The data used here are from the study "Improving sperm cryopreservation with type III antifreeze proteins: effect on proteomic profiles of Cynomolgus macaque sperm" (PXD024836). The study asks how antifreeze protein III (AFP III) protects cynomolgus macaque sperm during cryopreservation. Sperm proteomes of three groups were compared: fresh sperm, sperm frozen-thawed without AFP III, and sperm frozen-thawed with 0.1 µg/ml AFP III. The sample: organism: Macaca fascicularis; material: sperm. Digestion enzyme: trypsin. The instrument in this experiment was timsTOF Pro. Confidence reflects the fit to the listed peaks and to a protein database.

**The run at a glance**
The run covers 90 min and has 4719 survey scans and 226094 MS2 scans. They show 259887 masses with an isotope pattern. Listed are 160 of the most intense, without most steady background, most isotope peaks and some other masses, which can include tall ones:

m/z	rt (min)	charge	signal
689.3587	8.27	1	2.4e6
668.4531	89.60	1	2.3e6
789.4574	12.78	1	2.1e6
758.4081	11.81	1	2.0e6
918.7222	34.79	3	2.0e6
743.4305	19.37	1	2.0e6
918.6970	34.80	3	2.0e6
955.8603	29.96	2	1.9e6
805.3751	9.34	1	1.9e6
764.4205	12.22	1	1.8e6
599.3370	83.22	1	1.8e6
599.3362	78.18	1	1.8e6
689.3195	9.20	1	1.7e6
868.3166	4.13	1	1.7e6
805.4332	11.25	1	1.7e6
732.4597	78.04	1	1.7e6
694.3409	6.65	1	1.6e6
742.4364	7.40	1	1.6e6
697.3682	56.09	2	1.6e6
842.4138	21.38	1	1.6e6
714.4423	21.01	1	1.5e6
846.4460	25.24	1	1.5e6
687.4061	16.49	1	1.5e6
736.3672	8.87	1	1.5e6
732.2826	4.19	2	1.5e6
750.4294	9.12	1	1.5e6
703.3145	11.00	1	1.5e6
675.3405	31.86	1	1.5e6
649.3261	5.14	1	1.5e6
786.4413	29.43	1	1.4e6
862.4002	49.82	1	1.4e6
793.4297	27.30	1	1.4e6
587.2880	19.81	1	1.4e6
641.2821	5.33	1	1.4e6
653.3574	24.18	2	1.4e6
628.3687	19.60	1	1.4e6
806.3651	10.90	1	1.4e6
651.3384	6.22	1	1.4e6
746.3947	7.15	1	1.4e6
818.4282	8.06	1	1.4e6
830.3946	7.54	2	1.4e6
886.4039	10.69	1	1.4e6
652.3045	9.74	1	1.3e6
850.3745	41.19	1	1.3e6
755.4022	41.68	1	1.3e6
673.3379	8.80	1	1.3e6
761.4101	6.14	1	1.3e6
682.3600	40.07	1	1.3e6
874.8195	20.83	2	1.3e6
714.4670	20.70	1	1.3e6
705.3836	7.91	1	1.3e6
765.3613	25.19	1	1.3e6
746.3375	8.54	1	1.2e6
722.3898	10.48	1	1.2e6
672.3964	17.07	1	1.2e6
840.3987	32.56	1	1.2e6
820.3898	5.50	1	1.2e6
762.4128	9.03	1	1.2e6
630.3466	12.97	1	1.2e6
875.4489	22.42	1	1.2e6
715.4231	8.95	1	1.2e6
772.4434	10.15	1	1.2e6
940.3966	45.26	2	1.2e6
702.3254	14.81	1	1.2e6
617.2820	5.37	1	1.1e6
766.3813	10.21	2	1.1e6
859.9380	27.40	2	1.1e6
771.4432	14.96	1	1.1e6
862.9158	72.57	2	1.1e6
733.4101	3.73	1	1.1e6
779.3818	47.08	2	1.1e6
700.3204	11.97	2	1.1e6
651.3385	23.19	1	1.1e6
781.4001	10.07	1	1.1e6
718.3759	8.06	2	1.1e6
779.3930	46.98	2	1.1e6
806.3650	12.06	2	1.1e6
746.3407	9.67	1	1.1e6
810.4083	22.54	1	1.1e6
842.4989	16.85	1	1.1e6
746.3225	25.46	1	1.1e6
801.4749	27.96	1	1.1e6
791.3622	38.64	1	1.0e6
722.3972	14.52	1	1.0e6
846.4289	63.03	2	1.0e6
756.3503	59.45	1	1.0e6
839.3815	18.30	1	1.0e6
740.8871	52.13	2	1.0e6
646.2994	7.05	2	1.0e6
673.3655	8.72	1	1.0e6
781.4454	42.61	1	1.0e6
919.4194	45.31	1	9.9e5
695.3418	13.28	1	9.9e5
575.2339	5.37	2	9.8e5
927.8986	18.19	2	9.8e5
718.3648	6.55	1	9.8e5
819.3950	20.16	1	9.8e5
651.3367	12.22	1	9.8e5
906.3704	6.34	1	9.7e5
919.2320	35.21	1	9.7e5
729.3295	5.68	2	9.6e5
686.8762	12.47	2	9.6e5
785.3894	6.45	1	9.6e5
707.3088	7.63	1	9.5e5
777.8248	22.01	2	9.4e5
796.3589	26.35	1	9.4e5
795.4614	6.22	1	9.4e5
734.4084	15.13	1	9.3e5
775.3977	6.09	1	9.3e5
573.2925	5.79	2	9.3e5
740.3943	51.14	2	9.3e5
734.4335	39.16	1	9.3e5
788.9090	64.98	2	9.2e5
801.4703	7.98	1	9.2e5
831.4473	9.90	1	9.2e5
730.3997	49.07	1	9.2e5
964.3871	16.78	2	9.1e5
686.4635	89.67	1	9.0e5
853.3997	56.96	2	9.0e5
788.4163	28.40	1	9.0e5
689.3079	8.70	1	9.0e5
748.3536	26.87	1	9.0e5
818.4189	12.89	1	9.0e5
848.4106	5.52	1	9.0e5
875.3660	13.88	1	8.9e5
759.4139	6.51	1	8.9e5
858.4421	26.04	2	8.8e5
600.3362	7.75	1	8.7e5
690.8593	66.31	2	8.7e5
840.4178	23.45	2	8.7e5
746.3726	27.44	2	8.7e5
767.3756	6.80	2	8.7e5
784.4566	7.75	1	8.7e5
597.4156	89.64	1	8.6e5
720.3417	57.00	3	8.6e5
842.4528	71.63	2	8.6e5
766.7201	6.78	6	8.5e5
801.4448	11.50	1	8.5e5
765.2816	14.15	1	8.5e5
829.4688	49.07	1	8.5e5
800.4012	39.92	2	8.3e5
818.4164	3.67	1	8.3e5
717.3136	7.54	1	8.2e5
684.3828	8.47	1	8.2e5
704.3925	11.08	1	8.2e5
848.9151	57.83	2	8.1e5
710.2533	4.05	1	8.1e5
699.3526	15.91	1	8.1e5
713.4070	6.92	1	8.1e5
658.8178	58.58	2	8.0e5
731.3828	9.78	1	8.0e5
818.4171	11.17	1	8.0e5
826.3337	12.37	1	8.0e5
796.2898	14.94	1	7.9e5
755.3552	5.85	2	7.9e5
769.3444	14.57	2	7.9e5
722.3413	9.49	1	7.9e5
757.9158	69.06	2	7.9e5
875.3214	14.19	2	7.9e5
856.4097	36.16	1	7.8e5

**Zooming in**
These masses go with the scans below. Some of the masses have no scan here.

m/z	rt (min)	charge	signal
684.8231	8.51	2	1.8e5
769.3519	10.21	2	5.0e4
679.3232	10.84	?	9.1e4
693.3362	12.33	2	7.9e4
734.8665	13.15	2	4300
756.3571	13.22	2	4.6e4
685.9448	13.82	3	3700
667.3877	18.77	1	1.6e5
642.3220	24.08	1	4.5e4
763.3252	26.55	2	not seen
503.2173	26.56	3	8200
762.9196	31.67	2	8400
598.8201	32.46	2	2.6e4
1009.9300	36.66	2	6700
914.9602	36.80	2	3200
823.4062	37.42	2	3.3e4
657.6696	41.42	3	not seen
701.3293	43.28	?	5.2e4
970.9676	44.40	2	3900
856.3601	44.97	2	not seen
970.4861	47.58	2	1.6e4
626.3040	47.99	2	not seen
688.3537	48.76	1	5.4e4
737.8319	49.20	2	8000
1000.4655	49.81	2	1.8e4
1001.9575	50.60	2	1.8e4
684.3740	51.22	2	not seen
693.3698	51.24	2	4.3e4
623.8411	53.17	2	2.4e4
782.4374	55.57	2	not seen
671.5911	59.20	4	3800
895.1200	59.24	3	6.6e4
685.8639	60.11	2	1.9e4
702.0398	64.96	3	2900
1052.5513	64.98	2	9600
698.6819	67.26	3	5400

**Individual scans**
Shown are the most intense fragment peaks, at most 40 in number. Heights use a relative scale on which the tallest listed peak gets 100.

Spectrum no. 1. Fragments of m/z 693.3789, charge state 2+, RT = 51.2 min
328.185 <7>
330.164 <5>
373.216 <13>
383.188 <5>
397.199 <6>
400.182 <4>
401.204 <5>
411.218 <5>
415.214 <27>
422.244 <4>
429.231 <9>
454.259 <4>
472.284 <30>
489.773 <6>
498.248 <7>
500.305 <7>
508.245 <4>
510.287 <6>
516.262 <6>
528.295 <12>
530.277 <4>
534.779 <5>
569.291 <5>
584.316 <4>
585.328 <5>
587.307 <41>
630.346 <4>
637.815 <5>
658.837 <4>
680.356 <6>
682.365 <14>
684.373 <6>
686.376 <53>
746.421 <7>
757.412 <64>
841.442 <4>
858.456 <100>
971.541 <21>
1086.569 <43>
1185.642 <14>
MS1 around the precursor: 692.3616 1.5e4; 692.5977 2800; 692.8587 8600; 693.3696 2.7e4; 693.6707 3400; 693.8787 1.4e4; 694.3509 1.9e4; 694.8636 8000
Ion assignments: 373.216 -> y(3)+ +PTR, 472.284 -> y(4)+ +V, 587.307 -> y(5)+ +D, 686.376 -> y(6)+ +V, 757.412 -> y(7)+ +A, 858.456 -> y(8)+ +T, 971.541 -> y(9)+ +L, 1086.569 -> y(10)+ +D, 1185.642 -> y(11)+ +V, 415.214 -> b(4)+, 528.295 -> b(5)+ +L, 569.291 -> y(5)-H2O+, 841.442 -> y(8)-NH3+, 534.779 -> y(10)-H2O++, 584.316 -> y(11)-H2O++, 397.199 -> b(4)-H2O+, 510.287 -> b(5)-H2O+, 682.365 -> b(7)-H2O+, 500.305 -> a(5)+, 684.373 -> p-H2O++, 328.185 -> int LVD, 330.164 -> int DLT, 411.218 -> int VDVP, 429.231 -> int VDLT
Match: SLVDLTAVDVPTR
Estimated probability: 0.99

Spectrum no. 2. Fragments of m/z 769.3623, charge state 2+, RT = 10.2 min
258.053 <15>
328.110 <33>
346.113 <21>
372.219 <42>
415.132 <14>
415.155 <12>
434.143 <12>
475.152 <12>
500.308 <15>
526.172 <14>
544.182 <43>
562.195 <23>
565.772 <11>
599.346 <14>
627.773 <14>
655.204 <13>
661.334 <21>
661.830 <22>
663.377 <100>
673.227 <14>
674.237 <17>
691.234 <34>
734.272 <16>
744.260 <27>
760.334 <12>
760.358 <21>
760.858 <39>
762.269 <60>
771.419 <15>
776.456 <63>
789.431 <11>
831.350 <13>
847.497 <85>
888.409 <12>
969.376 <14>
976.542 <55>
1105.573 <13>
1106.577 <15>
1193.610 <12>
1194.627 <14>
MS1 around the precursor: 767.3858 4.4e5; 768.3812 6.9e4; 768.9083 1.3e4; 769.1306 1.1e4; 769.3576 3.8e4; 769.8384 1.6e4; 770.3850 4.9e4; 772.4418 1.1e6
Ion assignments: 372.219 -> y(4)+, 500.308 -> y(5)+ +K, 663.377 -> y(6)+ +Y, 776.456 -> y(7)+ +L, 847.497 -> y(8)+ +A, 976.542 -> y(9)+ +E, 1105.573 -> y(10)+ +E, 661.334 -> y(12)++ +ES, 562.195 -> b(5)+, 691.234 -> b(6)+ +E, 762.269 -> b(7)+ +A, 328.110 -> b(3)-H2O+, 544.182 -> b(5)-H2O+, 673.227 -> b(6)-H2O+, 744.260 -> b(7)-H2O+, 734.272 -> a(7)+, 760.358 -> p-H2O++, 760.858 -> p-NH3++, 661.830 -> y(12)++ isotope, 1106.577 -> y(10)+ isotope
Match: DTESEEALYKPGAK
Estimated probability: 0.99

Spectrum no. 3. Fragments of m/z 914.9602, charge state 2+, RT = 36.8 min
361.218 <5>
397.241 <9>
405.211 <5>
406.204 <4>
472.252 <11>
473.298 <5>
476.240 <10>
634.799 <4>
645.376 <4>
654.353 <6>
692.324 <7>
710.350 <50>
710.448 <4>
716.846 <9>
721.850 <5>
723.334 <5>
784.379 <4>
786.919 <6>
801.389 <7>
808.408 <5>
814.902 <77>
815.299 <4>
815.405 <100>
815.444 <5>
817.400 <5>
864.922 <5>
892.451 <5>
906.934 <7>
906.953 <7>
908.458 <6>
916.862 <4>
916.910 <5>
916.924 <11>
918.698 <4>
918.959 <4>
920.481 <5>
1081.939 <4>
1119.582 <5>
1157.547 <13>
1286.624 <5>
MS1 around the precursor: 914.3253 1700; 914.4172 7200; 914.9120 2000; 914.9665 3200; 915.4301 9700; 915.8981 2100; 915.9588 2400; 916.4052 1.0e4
Ion assignments: 405.211 -> y(3)+ +TER, 476.240 -> y(4)+ +A, 710.350 -> y(6)+ +PH, 1157.547 -> y(10)+, 716.846 -> y(12)++ +FQ, 814.902 -> y(14)++ +PV, 397.241 -> b(4)+, 892.451 -> b(8)+, 1119.582 -> b(10)+ +NL, 634.799 -> y(11)-NH3++, 654.353 -> b(6)-H2O+, 472.252 -> int PVFQ, 815.405 -> y(14)++ isotope
Match: TVPVFQGYNLPHATER
Estimated probability: 0.90

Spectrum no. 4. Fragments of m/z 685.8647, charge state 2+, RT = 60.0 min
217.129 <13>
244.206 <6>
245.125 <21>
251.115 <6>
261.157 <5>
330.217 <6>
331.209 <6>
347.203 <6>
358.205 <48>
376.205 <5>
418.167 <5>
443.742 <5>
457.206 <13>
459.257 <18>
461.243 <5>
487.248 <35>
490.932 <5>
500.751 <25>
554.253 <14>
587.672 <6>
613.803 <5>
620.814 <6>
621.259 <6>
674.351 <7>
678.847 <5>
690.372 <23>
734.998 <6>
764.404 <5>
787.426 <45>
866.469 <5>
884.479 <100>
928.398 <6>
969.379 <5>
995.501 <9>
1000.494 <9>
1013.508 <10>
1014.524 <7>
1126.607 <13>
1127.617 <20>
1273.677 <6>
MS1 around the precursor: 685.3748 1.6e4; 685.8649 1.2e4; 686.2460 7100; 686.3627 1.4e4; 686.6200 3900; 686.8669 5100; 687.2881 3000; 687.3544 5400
Ion assignments: 690.372 -> y(6)+, 787.426 -> y(7)+ +P, 884.479 -> y(8)+ +P, 1013.508 -> y(9)+ +E, 1126.607 -> y(10)+ +I, 1273.677 -> y(11)+ +F, 245.125 -> b(2)+ +PF, 358.205 -> b(3)+ +I, 487.248 -> b(4)+ +E, 866.469 -> y(8)-H2O+, 995.501 -> y(9)-H2O+, 217.129 -> a(2)+, 330.217 -> a(3)+, 459.257 -> a(4)+, 261.157 -> int FI, 457.206 -> int PPFD, 554.253 -> int PPPFD
Match: PFIEPPPFDLAK
Estimated probability: 0.90

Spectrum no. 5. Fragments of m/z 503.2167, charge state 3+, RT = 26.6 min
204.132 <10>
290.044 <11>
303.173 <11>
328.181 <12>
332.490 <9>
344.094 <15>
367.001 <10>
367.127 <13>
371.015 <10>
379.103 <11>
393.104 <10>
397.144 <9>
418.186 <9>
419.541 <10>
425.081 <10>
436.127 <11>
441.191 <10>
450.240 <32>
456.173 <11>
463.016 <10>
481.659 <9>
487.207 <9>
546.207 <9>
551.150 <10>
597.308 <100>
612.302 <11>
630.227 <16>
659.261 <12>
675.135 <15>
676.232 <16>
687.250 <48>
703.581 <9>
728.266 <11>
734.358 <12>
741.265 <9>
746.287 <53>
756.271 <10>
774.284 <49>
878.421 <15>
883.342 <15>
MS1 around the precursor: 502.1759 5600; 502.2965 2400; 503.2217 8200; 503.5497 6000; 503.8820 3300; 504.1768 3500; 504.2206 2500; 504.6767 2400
Ion assignments: 303.173 -> y(2)+ +QR, 450.240 -> y(3)+ +F, 597.308 -> y(4)+ +F, 734.358 -> y(5)+ +H, 878.421 -> y(7)+ +GS, 630.227 -> b(5)+, 687.250 -> b(6)+ +G, 774.284 -> b(7)+ +S, 456.173 -> b(8)++ +H, 756.271 -> b(7)-H2O+, 746.287 -> a(7)+
Match: QPFC[Carbamidomethyl]D[Dehydrated]GSHFFQR
Estimated probability: 0.80

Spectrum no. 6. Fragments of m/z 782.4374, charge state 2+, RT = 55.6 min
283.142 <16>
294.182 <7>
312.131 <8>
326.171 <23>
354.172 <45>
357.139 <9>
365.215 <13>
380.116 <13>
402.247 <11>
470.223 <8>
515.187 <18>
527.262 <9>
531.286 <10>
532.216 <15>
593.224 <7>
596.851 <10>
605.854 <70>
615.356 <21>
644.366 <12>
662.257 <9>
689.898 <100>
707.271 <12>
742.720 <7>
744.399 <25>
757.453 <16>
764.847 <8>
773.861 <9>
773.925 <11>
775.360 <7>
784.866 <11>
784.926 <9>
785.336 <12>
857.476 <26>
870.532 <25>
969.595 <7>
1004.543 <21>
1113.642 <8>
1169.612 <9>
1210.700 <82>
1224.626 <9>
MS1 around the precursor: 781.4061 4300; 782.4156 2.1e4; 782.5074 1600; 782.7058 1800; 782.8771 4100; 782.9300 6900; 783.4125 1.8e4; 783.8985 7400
Ion assignments: 402.247 -> y(3)+ +NLR, 531.286 -> y(4)+ +E, 644.366 -> y(5)+ +L, 757.453 -> y(6)+ +L, 870.532 -> y(7)+ +I, 969.595 -> y(8)+ +V, 1113.642 -> y(10)+ +GS, 1210.700 -> y(11)+ +P, 605.854 -> y(11)++, 689.898 -> y(13)++ +PA, 283.142 -> b(3)+ +ANP, 354.172 -> b(4)+ +A, 596.851 -> y(11)-H2O++, 773.925 -> p-NH3++
Match: ANPAPGSVILLENLR
Estimated probability: 0.99

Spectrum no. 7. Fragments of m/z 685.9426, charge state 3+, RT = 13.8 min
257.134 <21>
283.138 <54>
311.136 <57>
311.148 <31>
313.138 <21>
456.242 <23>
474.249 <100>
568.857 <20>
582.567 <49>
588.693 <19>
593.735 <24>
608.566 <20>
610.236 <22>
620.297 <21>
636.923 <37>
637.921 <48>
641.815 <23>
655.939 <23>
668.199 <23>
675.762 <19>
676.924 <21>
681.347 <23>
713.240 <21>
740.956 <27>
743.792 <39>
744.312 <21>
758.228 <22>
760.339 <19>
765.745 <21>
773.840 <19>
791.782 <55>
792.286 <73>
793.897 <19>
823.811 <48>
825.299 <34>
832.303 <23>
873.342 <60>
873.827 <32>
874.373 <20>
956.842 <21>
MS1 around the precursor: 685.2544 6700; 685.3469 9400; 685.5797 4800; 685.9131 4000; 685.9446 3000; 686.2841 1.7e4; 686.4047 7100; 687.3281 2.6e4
Ion assignments: 474.249 -> y(4)+, 760.339 -> y(7)+ +GND, 593.735 -> y(10)++ +C[Carbamidomethyl]HE, 743.792 -> y(12)++ +HY, 823.811 -> y(13)++ +C[Carbamidomethyl], 873.342 -> y(14)++ +V, 582.567 -> y(14)+++, 311.136 -> b(2)+ +FY, 791.782 -> b(12)++, 456.242 -> y(4)-H2O+, 283.138 -> a(2)+, 792.286 -> b(12)++ isotope
Match: FYVC[Carbamidomethyl]HYC[Carbamidomethyl]HEGNDPETK
Estimated probability: 0.90

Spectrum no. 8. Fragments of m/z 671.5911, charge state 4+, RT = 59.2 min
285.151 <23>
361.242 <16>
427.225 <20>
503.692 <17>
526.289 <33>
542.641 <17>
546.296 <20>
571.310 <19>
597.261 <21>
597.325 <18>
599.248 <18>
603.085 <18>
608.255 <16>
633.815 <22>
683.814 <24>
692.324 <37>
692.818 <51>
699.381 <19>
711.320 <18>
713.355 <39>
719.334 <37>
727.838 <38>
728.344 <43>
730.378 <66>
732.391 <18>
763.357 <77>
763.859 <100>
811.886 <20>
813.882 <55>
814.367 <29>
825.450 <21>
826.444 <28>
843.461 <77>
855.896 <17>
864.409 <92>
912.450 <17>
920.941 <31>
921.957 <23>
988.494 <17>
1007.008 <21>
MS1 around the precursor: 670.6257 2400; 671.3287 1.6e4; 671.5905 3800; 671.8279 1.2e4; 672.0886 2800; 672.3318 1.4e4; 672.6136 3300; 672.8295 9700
Ion assignments: 361.242 -> y(3)+ +TIK, 692.324 -> y(13)++, 727.838 -> y(14)++ +A, 763.357 -> y(15)++ +A, 813.882 -> y(16)++ +T, 864.409 -> y(17)++ +T, 920.941 -> y(18)++ +L, 285.151 -> b(3)+ +VQG, 526.289 -> b(5)+ +QL, 730.378 -> b(7)+ +FG, 843.461 -> b(8)+ +I, 683.814 -> y(13)-NH3++, 719.334 -> y(14)-NH3++, 855.896 -> y(17)-NH3++, 912.450 -> y(18)-NH3++, 713.355 -> b(7)-NH3+, 825.450 -> b(8)-H2O+, 826.444 -> b(8)-NH3+, 427.225 -> int QGQL, 728.344 -> y(14)++ isotope, 763.859 -> y(15)++ isotope
Match: VQGQLFGILTTAAQEGGHNDGVETIK
Estimated probability: 0.90

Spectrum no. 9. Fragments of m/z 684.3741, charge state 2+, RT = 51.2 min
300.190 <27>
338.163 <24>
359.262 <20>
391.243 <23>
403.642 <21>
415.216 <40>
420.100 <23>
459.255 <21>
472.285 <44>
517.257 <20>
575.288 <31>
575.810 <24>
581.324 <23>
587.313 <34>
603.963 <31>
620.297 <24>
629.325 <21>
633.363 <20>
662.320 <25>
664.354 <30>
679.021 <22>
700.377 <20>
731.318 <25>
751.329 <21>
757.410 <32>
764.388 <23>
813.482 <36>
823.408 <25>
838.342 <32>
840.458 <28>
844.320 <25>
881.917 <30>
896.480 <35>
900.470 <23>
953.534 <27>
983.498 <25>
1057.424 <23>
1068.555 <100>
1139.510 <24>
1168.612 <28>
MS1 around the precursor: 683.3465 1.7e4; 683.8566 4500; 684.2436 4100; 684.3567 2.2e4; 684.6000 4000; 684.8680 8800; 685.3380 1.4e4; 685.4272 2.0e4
Ion assignments: 472.285 -> y(4)+, 587.313 -> y(5)+ +D, 757.410 -> y(7)+ +AV, 840.458 -> y(8)+ +T[Dehydrated], 953.534 -> y(9)+ +L, 1068.555 -> y(10)+ +D, 300.190 -> b(3)+ +SLV, 415.216 -> b(4)+ +D, 896.480 -> b(9)+, 575.810 -> y(11)-NH3++, 664.354 -> b(7)-H2O+
Match: SLVDLT[Dehydrated]AVDVPTR
Estimated probability: 0.40

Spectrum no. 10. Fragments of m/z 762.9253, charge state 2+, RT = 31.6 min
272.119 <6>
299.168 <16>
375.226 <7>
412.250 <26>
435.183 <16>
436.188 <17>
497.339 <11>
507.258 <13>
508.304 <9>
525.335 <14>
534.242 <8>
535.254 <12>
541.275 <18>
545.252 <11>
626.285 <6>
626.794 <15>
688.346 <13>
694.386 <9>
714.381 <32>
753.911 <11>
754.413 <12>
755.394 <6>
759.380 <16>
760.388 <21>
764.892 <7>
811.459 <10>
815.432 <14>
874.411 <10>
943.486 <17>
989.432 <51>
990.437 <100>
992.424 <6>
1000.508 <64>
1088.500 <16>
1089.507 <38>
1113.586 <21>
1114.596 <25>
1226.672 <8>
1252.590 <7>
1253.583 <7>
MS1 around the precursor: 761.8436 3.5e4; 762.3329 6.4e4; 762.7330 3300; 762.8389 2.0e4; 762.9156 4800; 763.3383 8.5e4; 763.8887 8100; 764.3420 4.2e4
Ion assignments: 714.381 -> y(6)+, 815.432 -> y(7)+ +T, 943.486 -> y(8)+ +Q, 1000.508 -> y(9)+ +G, 1113.586 -> y(10)+ +L, 1226.672 -> y(11)+ +I, 299.168 -> b(3)+ +LGQ, 412.250 -> b(4)+ +I, 525.335 -> b(5)+ +L, 811.459 -> b(8)+ +GQT, 508.304 -> b(5)-NH3+, 497.339 -> a(5)+, 753.911 -> p-H2O++, 754.413 -> p-NH3++, 1114.596 -> y(10)+ isotope
Match: LGQILGQTPQNLSR
Estimated probability: 0.90

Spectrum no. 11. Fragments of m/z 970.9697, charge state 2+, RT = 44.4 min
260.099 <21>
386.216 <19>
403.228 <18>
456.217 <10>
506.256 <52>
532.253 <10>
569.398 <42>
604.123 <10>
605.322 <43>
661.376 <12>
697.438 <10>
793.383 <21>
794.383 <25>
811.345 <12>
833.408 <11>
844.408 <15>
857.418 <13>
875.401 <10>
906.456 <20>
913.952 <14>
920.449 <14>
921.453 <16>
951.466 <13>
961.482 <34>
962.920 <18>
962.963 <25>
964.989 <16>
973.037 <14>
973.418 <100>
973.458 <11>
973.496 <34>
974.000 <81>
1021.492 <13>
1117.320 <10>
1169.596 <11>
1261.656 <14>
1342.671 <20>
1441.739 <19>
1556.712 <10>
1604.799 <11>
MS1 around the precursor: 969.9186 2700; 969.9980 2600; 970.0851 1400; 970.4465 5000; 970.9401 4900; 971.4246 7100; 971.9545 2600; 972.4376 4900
Ion assignments: 386.216 -> y(3)+ +PNR, 920.449 -> y(8)+, 1261.656 -> y(11)+ +LLN[Deamidated], 793.383 -> b(7)+, 906.456 -> b(8)+ +L, 1021.492 -> b(9)+ +N[Deamidated], 875.401 -> b(16)-NH3++, 921.453 -> y(8)+ isotope
Match: DLDQAHLLN[Deamidated]SLGYNPNR
Estimated probability: 0.50

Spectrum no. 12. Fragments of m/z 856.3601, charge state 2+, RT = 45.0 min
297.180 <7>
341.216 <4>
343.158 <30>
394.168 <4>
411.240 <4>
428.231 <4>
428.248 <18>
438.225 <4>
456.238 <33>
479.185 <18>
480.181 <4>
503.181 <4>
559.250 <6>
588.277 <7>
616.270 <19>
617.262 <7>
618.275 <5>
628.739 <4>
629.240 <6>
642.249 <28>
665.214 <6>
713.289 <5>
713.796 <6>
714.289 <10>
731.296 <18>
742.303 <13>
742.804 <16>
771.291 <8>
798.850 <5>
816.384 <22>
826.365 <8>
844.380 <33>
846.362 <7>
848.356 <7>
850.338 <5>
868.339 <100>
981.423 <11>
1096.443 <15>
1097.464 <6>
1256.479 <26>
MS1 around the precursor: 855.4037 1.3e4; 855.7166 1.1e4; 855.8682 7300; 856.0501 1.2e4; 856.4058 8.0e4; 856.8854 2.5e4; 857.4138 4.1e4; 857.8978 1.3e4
Ion assignments: 479.185 -> y(4)+, 642.249 -> y(5)+ +Y, 771.291 -> y(6)+ +E, 868.339 -> y(7)+ +P, 981.423 -> y(8)+ +L, 1096.443 -> y(9)+ +D, 1256.479 -> y(10)+ +C[Carbamidomethyl], 628.739 -> y(10)++, 713.796 -> y(12)++ +GI, 742.303 -> y(13)++ +G, 798.850 -> y(14)++ +L, 343.158 -> b(4)+, 456.238 -> b(5)+ +I, 616.270 -> b(6)+ +C[Carbamidomethyl], 731.296 -> b(7)+ +D, 844.380 -> b(8)+ +L, 850.338 -> y(7)-H2O+, 438.225 -> b(5)-H2O+, 713.289 -> b(7)-H2O+, 826.365 -> b(8)-H2O+, 428.248 -> a(5)+, 588.277 -> a(6)+, 816.384 -> a(8)+, 341.216 -> int LGGI, 665.214 -> int PEYC[Carbamidomethyl]D, 629.240 -> y(10)++ isotope, 742.804 -> y(13)++ isotope
Match: DLGGIC[Carbamidomethyl]DLPEYC[Carbamidomethyl]DGK
Estimated probability: 0.99

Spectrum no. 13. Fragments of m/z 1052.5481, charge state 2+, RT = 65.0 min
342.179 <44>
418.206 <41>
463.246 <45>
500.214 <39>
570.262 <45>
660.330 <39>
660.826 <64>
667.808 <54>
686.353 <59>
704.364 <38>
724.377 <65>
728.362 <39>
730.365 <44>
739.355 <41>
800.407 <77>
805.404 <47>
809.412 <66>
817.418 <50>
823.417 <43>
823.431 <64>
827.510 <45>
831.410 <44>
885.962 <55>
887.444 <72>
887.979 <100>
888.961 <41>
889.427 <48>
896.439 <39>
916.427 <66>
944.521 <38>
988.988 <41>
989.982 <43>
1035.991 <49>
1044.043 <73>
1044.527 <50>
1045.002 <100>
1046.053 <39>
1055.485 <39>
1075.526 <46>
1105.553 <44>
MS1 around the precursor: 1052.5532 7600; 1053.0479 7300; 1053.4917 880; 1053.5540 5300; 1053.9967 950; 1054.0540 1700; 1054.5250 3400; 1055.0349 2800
Ion assignments: 887.979 -> y(15)++, 944.521 -> y(16)++ +L, 896.439 -> b(8)+, 724.377 -> y(12)-NH3++, 1044.043 -> p-NH3++
Match: TDLPNVQQEIVNIHNTLR
Estimated probability: 0.45

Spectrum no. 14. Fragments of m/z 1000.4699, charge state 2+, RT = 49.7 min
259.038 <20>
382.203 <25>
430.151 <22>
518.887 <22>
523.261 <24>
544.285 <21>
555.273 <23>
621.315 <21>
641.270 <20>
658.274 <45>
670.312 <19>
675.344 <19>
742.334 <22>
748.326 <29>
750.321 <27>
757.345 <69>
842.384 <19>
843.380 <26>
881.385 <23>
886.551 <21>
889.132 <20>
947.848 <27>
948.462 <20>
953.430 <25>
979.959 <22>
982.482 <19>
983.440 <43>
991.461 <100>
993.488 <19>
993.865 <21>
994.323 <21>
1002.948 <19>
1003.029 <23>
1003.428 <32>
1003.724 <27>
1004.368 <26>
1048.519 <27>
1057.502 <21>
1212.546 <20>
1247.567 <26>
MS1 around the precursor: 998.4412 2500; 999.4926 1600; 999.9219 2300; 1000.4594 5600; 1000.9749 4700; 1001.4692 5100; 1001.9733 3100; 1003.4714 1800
Ion assignments: none
Match: none found

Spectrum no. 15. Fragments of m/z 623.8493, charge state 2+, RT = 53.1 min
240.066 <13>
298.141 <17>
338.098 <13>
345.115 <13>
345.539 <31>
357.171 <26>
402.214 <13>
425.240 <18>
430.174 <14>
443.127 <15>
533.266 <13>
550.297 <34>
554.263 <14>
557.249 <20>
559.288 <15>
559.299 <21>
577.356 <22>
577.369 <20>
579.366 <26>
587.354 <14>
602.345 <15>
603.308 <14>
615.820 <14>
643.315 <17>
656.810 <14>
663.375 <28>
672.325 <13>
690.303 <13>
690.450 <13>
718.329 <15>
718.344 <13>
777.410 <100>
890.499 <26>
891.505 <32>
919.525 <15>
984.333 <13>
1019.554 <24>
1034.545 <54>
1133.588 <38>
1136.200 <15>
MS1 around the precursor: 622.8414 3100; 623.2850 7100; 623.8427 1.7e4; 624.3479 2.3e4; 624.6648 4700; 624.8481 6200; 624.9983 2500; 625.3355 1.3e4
Ion assignments: 577.369 -> y(5)+, 690.450 -> y(6)+ +I, 919.525 -> y(8)+ +ND, 1034.545 -> y(9)+ +D, 557.249 -> b(5)+
Match: IVDNDILFLGK
Estimated probability: 0.85

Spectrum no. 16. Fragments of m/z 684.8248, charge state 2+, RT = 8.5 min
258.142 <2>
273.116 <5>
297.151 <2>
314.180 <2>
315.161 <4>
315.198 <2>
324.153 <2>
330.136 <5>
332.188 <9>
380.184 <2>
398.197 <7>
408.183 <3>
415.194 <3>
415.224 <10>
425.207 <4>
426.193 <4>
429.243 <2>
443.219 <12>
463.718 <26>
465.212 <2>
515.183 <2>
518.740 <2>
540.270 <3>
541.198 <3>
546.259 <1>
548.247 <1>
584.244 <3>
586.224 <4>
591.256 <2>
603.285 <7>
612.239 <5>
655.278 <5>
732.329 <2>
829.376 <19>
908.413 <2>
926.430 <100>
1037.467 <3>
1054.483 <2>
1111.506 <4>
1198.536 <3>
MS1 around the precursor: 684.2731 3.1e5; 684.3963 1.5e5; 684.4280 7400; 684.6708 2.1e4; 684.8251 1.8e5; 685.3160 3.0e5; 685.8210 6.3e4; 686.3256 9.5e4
Ion assignments: 315.198 -> y(3)+ +APK, 546.259 -> y(5)+ +C[Carbamidomethyl]A, 603.285 -> y(6)+ +G, 732.329 -> y(7)+ +E, 829.376 -> y(8)+ +P, 415.194 -> y(8)++, 926.430 -> y(9)+ +P, 463.718 -> y(9)++, 1054.483 -> y(10)+ +Q, 1111.506 -> y(11)+ +G, 1198.536 -> y(12)+ +S, 258.142 -> b(3)+ +GIS, 315.161 -> b(4)+ +G, 443.219 -> b(5)+ +Q, 540.270 -> b(6)+ +P, 908.413 -> y(9)-H2O+, 1037.467 -> y(10)-NH3+, 518.740 -> y(10)-H2O++, 591.256 -> y(12)-NH3++, 297.151 -> b(4)-H2O+, 425.207 -> b(5)-H2O+, 426.193 -> b(5)-NH3+, 415.224 -> a(5)+, 273.116 -> int SGQ, 324.153 -> int PPE, 515.183 -> int PEGC[Carbamidomethyl]A, 541.198 -> int PPEGC[Carbamidomethyl], 586.224 -> int PEGC[Carbamidomethyl]AA, 612.239 -> int PPEGC[Carbamidomethyl]A
Match: GISGQPPEGC[Carbamidomethyl]AAPK
Estimated probability: 0.99

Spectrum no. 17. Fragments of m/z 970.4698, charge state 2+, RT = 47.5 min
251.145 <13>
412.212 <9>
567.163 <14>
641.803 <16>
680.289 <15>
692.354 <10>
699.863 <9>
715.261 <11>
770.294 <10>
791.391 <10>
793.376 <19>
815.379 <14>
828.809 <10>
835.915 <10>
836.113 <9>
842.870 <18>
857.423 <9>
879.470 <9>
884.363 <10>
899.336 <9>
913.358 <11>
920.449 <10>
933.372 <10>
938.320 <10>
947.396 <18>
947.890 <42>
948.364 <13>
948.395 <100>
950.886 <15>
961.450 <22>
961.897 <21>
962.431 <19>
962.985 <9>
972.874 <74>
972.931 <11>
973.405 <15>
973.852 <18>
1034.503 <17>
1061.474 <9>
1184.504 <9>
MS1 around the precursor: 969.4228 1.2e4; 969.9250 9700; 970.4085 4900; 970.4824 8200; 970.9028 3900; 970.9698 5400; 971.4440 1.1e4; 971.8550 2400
Ion assignments: 920.449 -> y(8)+, 1034.503 -> y(9)+ +N, 680.289 -> b(6)+, 793.376 -> b(7)+ +L
Match: DLDQAHLLNSLGYNPNR
Estimated probability: 0.90

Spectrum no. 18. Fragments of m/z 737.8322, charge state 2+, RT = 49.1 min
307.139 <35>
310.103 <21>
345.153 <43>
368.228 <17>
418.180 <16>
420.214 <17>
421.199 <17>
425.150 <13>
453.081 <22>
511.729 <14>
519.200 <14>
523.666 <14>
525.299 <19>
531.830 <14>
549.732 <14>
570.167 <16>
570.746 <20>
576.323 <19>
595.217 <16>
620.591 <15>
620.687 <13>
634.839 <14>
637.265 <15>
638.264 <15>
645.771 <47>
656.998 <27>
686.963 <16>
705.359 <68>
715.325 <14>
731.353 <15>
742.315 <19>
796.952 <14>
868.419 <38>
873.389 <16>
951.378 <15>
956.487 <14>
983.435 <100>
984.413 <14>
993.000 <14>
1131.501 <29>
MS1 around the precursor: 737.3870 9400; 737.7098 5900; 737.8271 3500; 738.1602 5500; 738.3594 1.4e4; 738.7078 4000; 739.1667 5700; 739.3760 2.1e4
Ion assignments: 307.139 -> y(2)+ +C[Carbamidomethyl]K, 420.214 -> y(3)+ +I, 705.359 -> y(6)+ +GDI, 868.419 -> y(7)+ +Y, 983.435 -> y(8)+ +D, 645.771 -> y(10)++ +C[Carbamidomethyl]F, 345.153 -> b(3)+ +LAC[Carbamidomethyl], 637.265 -> y(10)-NH3++
Match: LAC[Carbamidomethyl]FDYGDIIC[Carbamidomethyl]K
Estimated probability: 0.99

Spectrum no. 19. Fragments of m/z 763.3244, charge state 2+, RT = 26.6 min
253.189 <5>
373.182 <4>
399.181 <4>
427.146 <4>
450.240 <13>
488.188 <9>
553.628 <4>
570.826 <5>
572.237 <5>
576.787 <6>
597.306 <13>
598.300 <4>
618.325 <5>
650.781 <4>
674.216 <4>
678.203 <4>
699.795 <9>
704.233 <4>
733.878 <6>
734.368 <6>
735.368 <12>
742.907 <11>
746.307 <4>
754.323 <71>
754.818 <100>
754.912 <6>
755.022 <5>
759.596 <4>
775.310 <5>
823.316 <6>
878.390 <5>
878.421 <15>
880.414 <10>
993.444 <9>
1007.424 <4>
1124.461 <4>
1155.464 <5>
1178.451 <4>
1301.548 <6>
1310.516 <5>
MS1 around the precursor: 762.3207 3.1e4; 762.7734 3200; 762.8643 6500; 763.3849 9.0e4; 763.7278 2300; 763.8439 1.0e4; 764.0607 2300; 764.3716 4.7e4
Ion assignments: 450.240 -> y(3)+ +FQR, 597.306 -> y(4)+ +F, 734.368 -> y(5)+ +H, 878.421 -> y(7)+ +GS, 993.444 -> y(8)+ +D, 650.781 -> y(10)++ +FC[Carbamidomethyl], 373.182 -> b(3)+ +QPF, 754.323 -> p-H2O++, 754.818 -> p-NH3++
Match: QPFC[Carbamidomethyl]DGSHFFQR
Estimated probability: 0.99

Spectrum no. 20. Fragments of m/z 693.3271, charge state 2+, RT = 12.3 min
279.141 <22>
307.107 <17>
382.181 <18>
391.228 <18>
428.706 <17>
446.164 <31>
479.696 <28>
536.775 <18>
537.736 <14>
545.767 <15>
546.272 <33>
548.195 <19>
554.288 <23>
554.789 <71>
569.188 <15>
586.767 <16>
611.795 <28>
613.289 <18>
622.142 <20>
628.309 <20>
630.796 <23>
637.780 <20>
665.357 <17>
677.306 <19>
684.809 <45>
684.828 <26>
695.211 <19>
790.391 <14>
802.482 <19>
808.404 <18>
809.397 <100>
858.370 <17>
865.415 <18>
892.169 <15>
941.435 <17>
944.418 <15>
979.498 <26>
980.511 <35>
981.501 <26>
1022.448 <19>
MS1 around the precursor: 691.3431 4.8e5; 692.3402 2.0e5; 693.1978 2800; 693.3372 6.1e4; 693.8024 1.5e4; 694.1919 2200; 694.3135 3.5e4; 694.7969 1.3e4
Ion assignments: 391.228 -> y(3)+ +LMK, 665.357 -> y(5)+ +HH, 809.397 -> y(7)+ +SG, 979.498 -> y(9)+ +GI, 554.288 -> y(10)++ +Q, 611.795 -> y(11)++ +D, 858.370 -> b(8)+, 446.164 -> b(4)-H2O+, 545.767 -> b(10)-H2O++, 684.828 -> p-NH3++
Match: YDQGISGHHLMK
Estimated probability: 0.99

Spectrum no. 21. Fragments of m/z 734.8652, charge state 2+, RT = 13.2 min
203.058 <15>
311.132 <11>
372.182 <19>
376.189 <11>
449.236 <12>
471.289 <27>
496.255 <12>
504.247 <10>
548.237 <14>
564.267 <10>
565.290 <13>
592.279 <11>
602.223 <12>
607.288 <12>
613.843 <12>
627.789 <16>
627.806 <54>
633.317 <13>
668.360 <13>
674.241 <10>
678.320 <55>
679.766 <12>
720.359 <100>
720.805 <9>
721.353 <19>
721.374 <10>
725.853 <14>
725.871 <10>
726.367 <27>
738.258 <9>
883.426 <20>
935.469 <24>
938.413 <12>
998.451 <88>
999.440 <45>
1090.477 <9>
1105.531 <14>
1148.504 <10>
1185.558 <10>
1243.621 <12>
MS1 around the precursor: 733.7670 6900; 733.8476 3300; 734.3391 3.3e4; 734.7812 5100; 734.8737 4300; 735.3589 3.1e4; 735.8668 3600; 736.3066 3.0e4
Ion assignments: 376.189 -> y(3)+ +NSR, 633.317 -> y(6)+ +VSA, 720.359 -> y(7)+ +S, 883.426 -> y(8)+ +Y, 998.451 -> y(9)+ +D, 592.279 -> y(11)++ +GK, 627.806 -> y(12)++ +A, 678.320 -> y(13)++ +T, 471.289 -> b(5)+, 935.469 -> b(9)+, 725.871 -> p-H2O++, 726.367 -> p-NH3++, 372.182 -> int AGKD
Match: ITAGKDYSVSANSR
Estimated probability: 0.99

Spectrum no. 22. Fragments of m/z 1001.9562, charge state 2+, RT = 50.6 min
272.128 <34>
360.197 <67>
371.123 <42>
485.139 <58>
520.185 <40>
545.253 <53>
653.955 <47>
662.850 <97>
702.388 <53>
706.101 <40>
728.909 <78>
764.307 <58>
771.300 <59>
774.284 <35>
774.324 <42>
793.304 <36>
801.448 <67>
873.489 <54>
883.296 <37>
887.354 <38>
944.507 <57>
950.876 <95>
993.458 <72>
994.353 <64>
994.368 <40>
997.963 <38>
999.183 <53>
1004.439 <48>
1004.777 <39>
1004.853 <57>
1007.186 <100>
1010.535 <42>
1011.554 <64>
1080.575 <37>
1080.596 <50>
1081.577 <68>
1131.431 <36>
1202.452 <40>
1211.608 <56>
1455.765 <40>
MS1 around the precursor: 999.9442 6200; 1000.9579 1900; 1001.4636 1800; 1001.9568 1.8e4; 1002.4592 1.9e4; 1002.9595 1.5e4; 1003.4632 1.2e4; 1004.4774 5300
Ion assignments: 360.197 -> y(3)+ +ANR, 702.388 -> y(6)+ +TQL, 801.448 -> y(7)+ +V, 1080.596 -> y(10)+ +AHA, 1211.608 -> y(11)+ +M, 662.850 -> y(12)++ +L, 1455.765 -> y(13)+ +M, 994.368 -> b(10)+, 1131.431 -> b(11)+ +H, 1202.452 -> b(12)+ +A, 272.128 -> y(2)-NH3+, 774.284 -> b(8)-H2O+, 993.458 -> p-NH3++
Match: GGGC[Carbamidomethyl]SEMLMAHAVTQLANR
Estimated probability: 0.99

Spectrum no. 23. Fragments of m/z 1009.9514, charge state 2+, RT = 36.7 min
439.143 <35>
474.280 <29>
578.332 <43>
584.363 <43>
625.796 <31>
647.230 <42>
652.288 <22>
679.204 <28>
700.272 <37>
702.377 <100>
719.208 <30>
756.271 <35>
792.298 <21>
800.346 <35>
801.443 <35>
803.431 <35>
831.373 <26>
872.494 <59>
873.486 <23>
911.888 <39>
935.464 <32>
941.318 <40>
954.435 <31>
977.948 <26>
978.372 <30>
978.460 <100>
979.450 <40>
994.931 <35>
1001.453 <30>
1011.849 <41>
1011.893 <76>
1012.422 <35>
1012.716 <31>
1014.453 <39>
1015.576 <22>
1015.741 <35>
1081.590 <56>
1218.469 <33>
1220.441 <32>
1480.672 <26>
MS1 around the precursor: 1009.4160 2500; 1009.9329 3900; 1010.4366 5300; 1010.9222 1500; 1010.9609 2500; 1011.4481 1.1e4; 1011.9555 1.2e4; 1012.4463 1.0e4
Against scan 22, the neutral mass is about 15.99 Da heavier. Shared peaks include that scan's y(6)+ and y(7)+. Shifted by that mass: that scan's b(12)+ to 1218.469.
Ion assignments: 702.377 -> y(6)+, 801.443 -> y(7)+ +V, 872.494 -> y(8)+ +A, 679.204 -> b(7)+, 792.298 -> b(8)+ +L, 1218.469 -> b(12)+, 977.948 -> p-CH4SO++, 1001.453 -> p-NH3++
Match: GGGC[Carbamidomethyl]SEMLM[Oxidation]AHAVTQLANR
Estimated probability: 0.60

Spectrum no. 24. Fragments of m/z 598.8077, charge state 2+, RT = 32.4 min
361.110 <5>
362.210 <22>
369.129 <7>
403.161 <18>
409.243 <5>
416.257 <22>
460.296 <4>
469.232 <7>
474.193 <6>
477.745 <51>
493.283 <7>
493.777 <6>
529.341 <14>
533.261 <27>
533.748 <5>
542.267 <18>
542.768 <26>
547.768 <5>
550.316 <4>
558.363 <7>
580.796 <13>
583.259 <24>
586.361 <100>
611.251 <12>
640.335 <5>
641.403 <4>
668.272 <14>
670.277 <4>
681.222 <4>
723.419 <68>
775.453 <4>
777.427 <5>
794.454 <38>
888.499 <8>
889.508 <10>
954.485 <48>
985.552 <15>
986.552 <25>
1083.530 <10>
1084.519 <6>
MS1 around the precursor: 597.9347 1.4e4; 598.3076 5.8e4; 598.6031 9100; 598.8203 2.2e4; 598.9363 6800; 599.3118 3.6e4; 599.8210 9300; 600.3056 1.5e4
Ion assignments: 416.257 -> y(4)+, 529.341 -> y(5)+ +I, 586.361 -> y(6)+ +G, 723.419 -> y(7)+ +H, 362.210 -> y(7)++, 794.454 -> y(8)+ +A, 954.485 -> y(9)+ +C[Carbamidomethyl], 477.745 -> y(9)++, 1083.530 -> y(10)+ +E, 542.267 -> y(10)++, 403.161 -> b(3)+ +IEC[Carbamidomethyl], 474.193 -> b(4)+ +A, 611.251 -> b(5)+ +H, 668.272 -> b(6)+ +G, 777.427 -> y(8)-NH3+, 469.232 -> y(9)-NH3++, 533.261 -> y(10)-H2O++, 533.748 -> y(10)-NH3++, 583.259 -> a(5)+, 369.129 -> int C[Carbamidomethyl]AH
Match: IEC[Carbamidomethyl]AHGIGAIR
Estimated probability: 0.99

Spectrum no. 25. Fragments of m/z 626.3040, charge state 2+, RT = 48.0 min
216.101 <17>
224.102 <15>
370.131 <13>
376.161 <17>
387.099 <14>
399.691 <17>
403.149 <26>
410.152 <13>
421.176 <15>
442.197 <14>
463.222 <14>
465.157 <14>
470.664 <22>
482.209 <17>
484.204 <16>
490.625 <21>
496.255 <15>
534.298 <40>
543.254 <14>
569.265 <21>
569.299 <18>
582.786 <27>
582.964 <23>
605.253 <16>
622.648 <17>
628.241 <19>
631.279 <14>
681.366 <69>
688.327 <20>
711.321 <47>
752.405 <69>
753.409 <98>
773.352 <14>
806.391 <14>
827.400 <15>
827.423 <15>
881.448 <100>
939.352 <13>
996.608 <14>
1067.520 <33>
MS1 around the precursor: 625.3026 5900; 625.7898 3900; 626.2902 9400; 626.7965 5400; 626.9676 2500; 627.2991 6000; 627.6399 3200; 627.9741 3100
Ion assignments: 534.298 -> y(4)+, 681.366 -> y(5)+ +F, 752.405 -> y(6)+ +A, 881.448 -> y(7)+ +E, 1067.520 -> y(8)+ +W, 582.786 -> y(9)++ +P, 631.279 -> int PWEAF
Match: SPWEAFPVYR
Estimated probability: 0.99

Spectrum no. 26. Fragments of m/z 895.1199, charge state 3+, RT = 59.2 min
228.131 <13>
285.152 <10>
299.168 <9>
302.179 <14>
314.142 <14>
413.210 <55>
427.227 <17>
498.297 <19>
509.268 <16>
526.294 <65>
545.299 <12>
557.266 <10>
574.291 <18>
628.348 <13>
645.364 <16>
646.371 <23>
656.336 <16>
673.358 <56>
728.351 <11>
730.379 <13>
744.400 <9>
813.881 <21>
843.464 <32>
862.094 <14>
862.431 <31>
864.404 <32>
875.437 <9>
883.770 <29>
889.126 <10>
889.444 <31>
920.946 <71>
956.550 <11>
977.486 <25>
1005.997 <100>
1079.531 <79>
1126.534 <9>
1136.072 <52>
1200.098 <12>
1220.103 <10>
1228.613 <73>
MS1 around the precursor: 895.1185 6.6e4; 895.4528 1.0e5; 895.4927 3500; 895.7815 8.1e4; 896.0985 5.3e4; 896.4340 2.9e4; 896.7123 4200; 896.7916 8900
Same neutral mass as scan 8, at another charge and at about the same time. Recurring here: that scan's b(3)+, b(5)+, b(7)+, b(8)+, y(16)++, y(17)++ and y(18)++.
Ion assignments: 646.371 -> y(6)+, 875.437 -> y(8)+ +ND, 1126.534 -> y(11)+ +GGH, 813.881 -> y(16)++, 864.404 -> y(17)++ +T, 920.946 -> y(18)++ +L, 977.486 -> y(19)++ +I, 1005.997 -> y(20)++ +G, 1079.531 -> y(21)++ +F, 1136.072 -> y(22)++ +L, 1200.098 -> y(23)++ +Q, 1228.613 -> y(24)++ +G, 862.094 -> y(25)+++ +Q, 228.131 -> b(2)+ +VQ, 285.152 -> b(3)+ +G, 413.210 -> b(4)+ +Q, 526.294 -> b(5)+ +L, 673.358 -> b(6)+ +F, 730.379 -> b(7)+ +G, 843.464 -> b(8)+ +I, 956.550 -> b(9)+ +L, 1220.103 -> y(24)-NH3++, 509.268 -> b(5)-NH3+, 656.336 -> b(6)-NH3+, 498.297 -> a(5)+, 645.364 -> a(6)+, 889.444 -> p-NH3+++, 299.168 -> int GQL, 314.142 -> int QGQ, 427.227 -> int QGQL, 862.431 -> y(25)+++ isotope
Match: VQGQLFGILTTAAQEGGHNDGVETIK
Estimated probability: 0.90

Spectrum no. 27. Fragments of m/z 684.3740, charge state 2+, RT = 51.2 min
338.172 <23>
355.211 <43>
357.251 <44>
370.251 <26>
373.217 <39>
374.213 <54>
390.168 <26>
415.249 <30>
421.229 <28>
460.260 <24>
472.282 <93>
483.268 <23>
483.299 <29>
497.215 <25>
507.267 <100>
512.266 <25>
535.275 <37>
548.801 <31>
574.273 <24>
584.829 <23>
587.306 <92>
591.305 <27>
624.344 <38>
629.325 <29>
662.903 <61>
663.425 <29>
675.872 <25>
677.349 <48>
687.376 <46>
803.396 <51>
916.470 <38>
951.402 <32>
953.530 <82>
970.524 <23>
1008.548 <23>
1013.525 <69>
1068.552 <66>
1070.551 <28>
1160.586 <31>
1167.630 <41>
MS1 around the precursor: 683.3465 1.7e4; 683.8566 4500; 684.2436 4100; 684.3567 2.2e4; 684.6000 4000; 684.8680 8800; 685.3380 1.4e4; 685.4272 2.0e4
Relative to scan 1, the neutral mass is about 18.01 Da lighter. Recurring here: that scan's y(3)+, y(4)+ and y(5)+. Shifted by that mass: that scan's y(9)+ to 953.530, y(10)+ to 1068.552, y(11)+ to 1167.630.
Ion assignments: 373.217 -> y(3)+ +PTR, 472.282 -> y(4)+ +V, 587.306 -> y(5)+ +D, 953.530 -> y(9)+, 1068.552 -> y(10)+ +D, 1167.630 -> y(11)+ +V
Match: SLVDLT[Dehydrated]AVDVPTR
Estimated probability: 0.85

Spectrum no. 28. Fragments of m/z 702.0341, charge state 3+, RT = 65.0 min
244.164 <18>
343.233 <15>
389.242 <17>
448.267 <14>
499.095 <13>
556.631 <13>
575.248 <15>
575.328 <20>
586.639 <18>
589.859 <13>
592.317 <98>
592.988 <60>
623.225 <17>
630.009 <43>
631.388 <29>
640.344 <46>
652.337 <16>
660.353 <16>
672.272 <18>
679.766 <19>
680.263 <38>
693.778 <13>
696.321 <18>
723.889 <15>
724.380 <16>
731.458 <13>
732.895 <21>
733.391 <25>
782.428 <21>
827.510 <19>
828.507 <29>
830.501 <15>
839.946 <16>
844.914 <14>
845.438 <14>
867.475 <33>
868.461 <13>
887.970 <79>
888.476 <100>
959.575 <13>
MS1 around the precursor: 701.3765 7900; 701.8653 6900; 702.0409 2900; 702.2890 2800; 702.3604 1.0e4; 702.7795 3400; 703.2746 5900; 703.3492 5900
Ion assignments: 389.242 -> y(3)+ +TLR, 640.344 -> y(5)+ +HN, 867.475 -> y(7)+ +NI, 732.895 -> y(12)++, 782.428 -> y(13)++ +V, 887.970 -> y(15)++ +PN, 592.317 -> y(15)+++, 660.353 -> y(11)-NH3++, 723.889 -> y(12)-H2O++, 724.380 -> y(12)-NH3++, 733.391 -> y(12)++ isotope, 888.476 -> y(15)++ isotope
Match: TDLPNVQQEIVNIHNTLR
Estimated probability: 0.90

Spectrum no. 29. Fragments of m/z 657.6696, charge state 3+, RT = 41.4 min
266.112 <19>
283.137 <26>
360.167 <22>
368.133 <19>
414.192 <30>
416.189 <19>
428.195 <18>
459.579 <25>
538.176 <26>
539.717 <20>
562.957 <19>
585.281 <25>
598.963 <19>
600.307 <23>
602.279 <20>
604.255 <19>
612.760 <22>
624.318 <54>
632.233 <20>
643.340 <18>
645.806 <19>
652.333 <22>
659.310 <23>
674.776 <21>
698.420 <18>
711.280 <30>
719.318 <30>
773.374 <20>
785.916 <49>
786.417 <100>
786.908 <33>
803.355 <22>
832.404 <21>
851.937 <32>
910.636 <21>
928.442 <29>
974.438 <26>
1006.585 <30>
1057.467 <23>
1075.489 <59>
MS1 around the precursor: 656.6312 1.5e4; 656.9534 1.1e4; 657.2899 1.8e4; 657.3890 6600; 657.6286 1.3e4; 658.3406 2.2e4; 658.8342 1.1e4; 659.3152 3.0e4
Ion assignments: 698.420 -> y(6)+, 785.916 -> y(14)++
Match: TPAMPFASYGLHHTSLLK
Estimated probability: 0.60

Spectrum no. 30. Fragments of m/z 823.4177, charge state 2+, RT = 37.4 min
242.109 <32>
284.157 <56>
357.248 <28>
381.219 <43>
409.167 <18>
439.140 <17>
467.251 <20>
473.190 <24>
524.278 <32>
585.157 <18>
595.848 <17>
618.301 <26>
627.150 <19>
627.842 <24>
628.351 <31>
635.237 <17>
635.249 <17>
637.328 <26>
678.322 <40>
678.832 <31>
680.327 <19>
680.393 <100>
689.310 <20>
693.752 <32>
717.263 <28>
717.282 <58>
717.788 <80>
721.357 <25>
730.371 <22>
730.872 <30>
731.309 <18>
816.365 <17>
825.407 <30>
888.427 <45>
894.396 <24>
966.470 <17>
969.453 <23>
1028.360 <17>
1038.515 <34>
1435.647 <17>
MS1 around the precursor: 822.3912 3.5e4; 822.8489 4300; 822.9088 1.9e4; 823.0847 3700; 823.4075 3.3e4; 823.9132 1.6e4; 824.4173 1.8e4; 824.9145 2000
Ion assignments: 284.157 -> y(3)+ +PPA, 730.371 -> b(12)++, 524.278 -> y(5)-NH3+, 730.872 -> b(12)++ isotope
Match: FEDPKFEVIEKPPA
Estimated probability: 0.60

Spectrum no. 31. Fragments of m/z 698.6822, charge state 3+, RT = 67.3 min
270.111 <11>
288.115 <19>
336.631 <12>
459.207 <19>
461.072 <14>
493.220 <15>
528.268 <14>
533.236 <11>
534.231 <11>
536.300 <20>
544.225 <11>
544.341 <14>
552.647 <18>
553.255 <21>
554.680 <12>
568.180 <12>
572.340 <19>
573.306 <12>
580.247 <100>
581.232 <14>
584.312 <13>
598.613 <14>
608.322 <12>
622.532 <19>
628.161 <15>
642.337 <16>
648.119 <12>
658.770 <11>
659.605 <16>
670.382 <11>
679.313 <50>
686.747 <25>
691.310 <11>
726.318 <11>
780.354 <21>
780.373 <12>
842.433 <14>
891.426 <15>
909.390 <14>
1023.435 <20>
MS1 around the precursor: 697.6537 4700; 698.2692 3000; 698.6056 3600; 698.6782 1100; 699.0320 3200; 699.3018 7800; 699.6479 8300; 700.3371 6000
Ion assignments: 493.220 -> y(4)+, 580.247 -> y(5)+ +S, 679.313 -> y(6)+ +V, 780.373 -> y(7)+ +T, 909.390 -> y(8)+ +E, 1023.435 -> y(9)+ +N, 572.340 -> b(5)+, 536.300 -> b(10)++, 553.255 -> y(10)-NH3++, 842.433 -> b(8)-NH3+, 584.312 -> b(11)-H2O++, 544.341 -> a(5)+, 288.115 -> int ASE
Match: SLSK[Carbamyl]IASELVNETVSAC[Carbamidomethyl]SR
Estimated probability: 0.30
Other contenders: [Carbamyl]-SLSKIASELVNETVSAC[Carbamidomethyl]SR, 0.10
Same sequence; the site is what is uncertain.

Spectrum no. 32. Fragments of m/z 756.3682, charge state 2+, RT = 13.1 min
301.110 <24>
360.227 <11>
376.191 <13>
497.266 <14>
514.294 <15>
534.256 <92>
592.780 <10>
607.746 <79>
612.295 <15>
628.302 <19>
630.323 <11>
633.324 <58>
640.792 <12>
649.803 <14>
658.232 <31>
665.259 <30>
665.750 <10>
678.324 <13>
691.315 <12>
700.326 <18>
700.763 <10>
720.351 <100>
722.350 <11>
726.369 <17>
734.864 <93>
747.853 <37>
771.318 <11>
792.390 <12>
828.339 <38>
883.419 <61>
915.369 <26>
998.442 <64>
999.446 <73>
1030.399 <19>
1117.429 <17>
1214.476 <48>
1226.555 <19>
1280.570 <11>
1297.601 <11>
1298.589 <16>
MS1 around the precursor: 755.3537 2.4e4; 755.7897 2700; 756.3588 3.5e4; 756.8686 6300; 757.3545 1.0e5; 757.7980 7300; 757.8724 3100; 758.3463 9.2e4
Compared with scan 21, the neutral mass is about 43.01 Da heavier. Recurring here: that scan's y(3)+, y(6)+, y(7)+, y(8)+ and y(9)+. Moved by the same mass: that scan's b(5)+ to 514.294.
Ion assignments: 376.191 -> y(3)+ +NSR, 534.256 -> y(5)+ +SA, 633.324 -> y(6)+ +V, 720.351 -> y(7)+ +S, 883.419 -> y(8)+ +Y, 998.442 -> y(9)+ +D, 1226.555 -> y(11)+ +GK[Carbamyl], 1297.601 -> y(12)+ +A, 514.294 -> b(5)+, 792.390 -> b(7)+ +DY, 1280.570 -> y(12)-NH3+, 640.792 -> y(12)-NH3++, 691.315 -> y(13)-NH3++, 497.266 -> b(5)-NH3+, 612.295 -> b(6)-NH3+, 747.853 -> p-NH3++, 999.446 -> y(9)+ isotope
Match: ITAGK[Carbamyl]DYSVSANSR
Estimated probability: 0.90

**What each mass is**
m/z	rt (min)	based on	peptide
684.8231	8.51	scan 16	GISGQPPEGC[Carbamidomethyl]AAPK
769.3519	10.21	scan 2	DTESEEALYKPGAK
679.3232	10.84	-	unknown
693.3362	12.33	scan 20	YDQGISGHHLMK
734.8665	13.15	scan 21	ITAGKDYSVSANSR
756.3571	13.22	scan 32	ITAGK[Carbamyl]DYSVSANSR
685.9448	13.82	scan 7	FYVC[Carbamidomethyl]HYC[Carbamidomethyl]HEGNDPETK
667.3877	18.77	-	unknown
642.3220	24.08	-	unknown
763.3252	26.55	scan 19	QPFC[Carbamidomethyl]DGSHFFQR
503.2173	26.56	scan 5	QPFC[Carbamidomethyl]D[Dehydrated]GSHFFQR (uncertain)
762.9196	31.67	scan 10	LGQILGQTPQNLSR
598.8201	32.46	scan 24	IEC[Carbamidomethyl]AHGIGAIR
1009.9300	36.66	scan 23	GGGC[Carbamidomethyl]SEMLM[Oxidation]AHAVTQLANR (uncertain)
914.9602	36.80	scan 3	TVPVFQGYNLPHATER
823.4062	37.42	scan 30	FEDPKFEVIEKPPA (uncertain)
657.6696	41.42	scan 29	TPAMPFASYGLHHTSLLK (uncertain)
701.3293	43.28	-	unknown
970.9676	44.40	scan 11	DLDQAHLLN[Deamidated]SLGYNPNR (only a guess)
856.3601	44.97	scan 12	DLGGIC[Carbamidomethyl]DLPEYC[Carbamidomethyl]DGK
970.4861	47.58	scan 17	DLDQAHLLNSLGYNPNR
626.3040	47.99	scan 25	SPWEAFPVYR
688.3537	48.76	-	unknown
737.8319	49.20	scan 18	LAC[Carbamidomethyl]FDYGDIIC[Carbamidomethyl]K
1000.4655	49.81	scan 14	unknown
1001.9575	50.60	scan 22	GGGC[Carbamidomethyl]SEMLMAHAVTQLANR
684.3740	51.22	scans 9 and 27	SLVDLT[Dehydrated]AVDVPTR
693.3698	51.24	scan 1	SLVDLTAVDVPTR
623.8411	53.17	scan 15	IVDNDILFLGK
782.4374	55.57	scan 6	ANPAPGSVILLENLR
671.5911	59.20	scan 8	VQGQLFGILTTAAQEGGHNDGVETIK
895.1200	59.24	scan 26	VQGQLFGILTTAAQEGGHNDGVETIK
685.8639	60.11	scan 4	PFIEPPPFDLAK
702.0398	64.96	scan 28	TDLPNVQQEIVNIHNTLR
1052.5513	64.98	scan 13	TDLPNVQQEIVNIHNTLR (only a guess)
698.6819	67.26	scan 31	SLSK[Carbamyl]IASELVNETVSAC[Carbamidomethyl]SR (only a guess)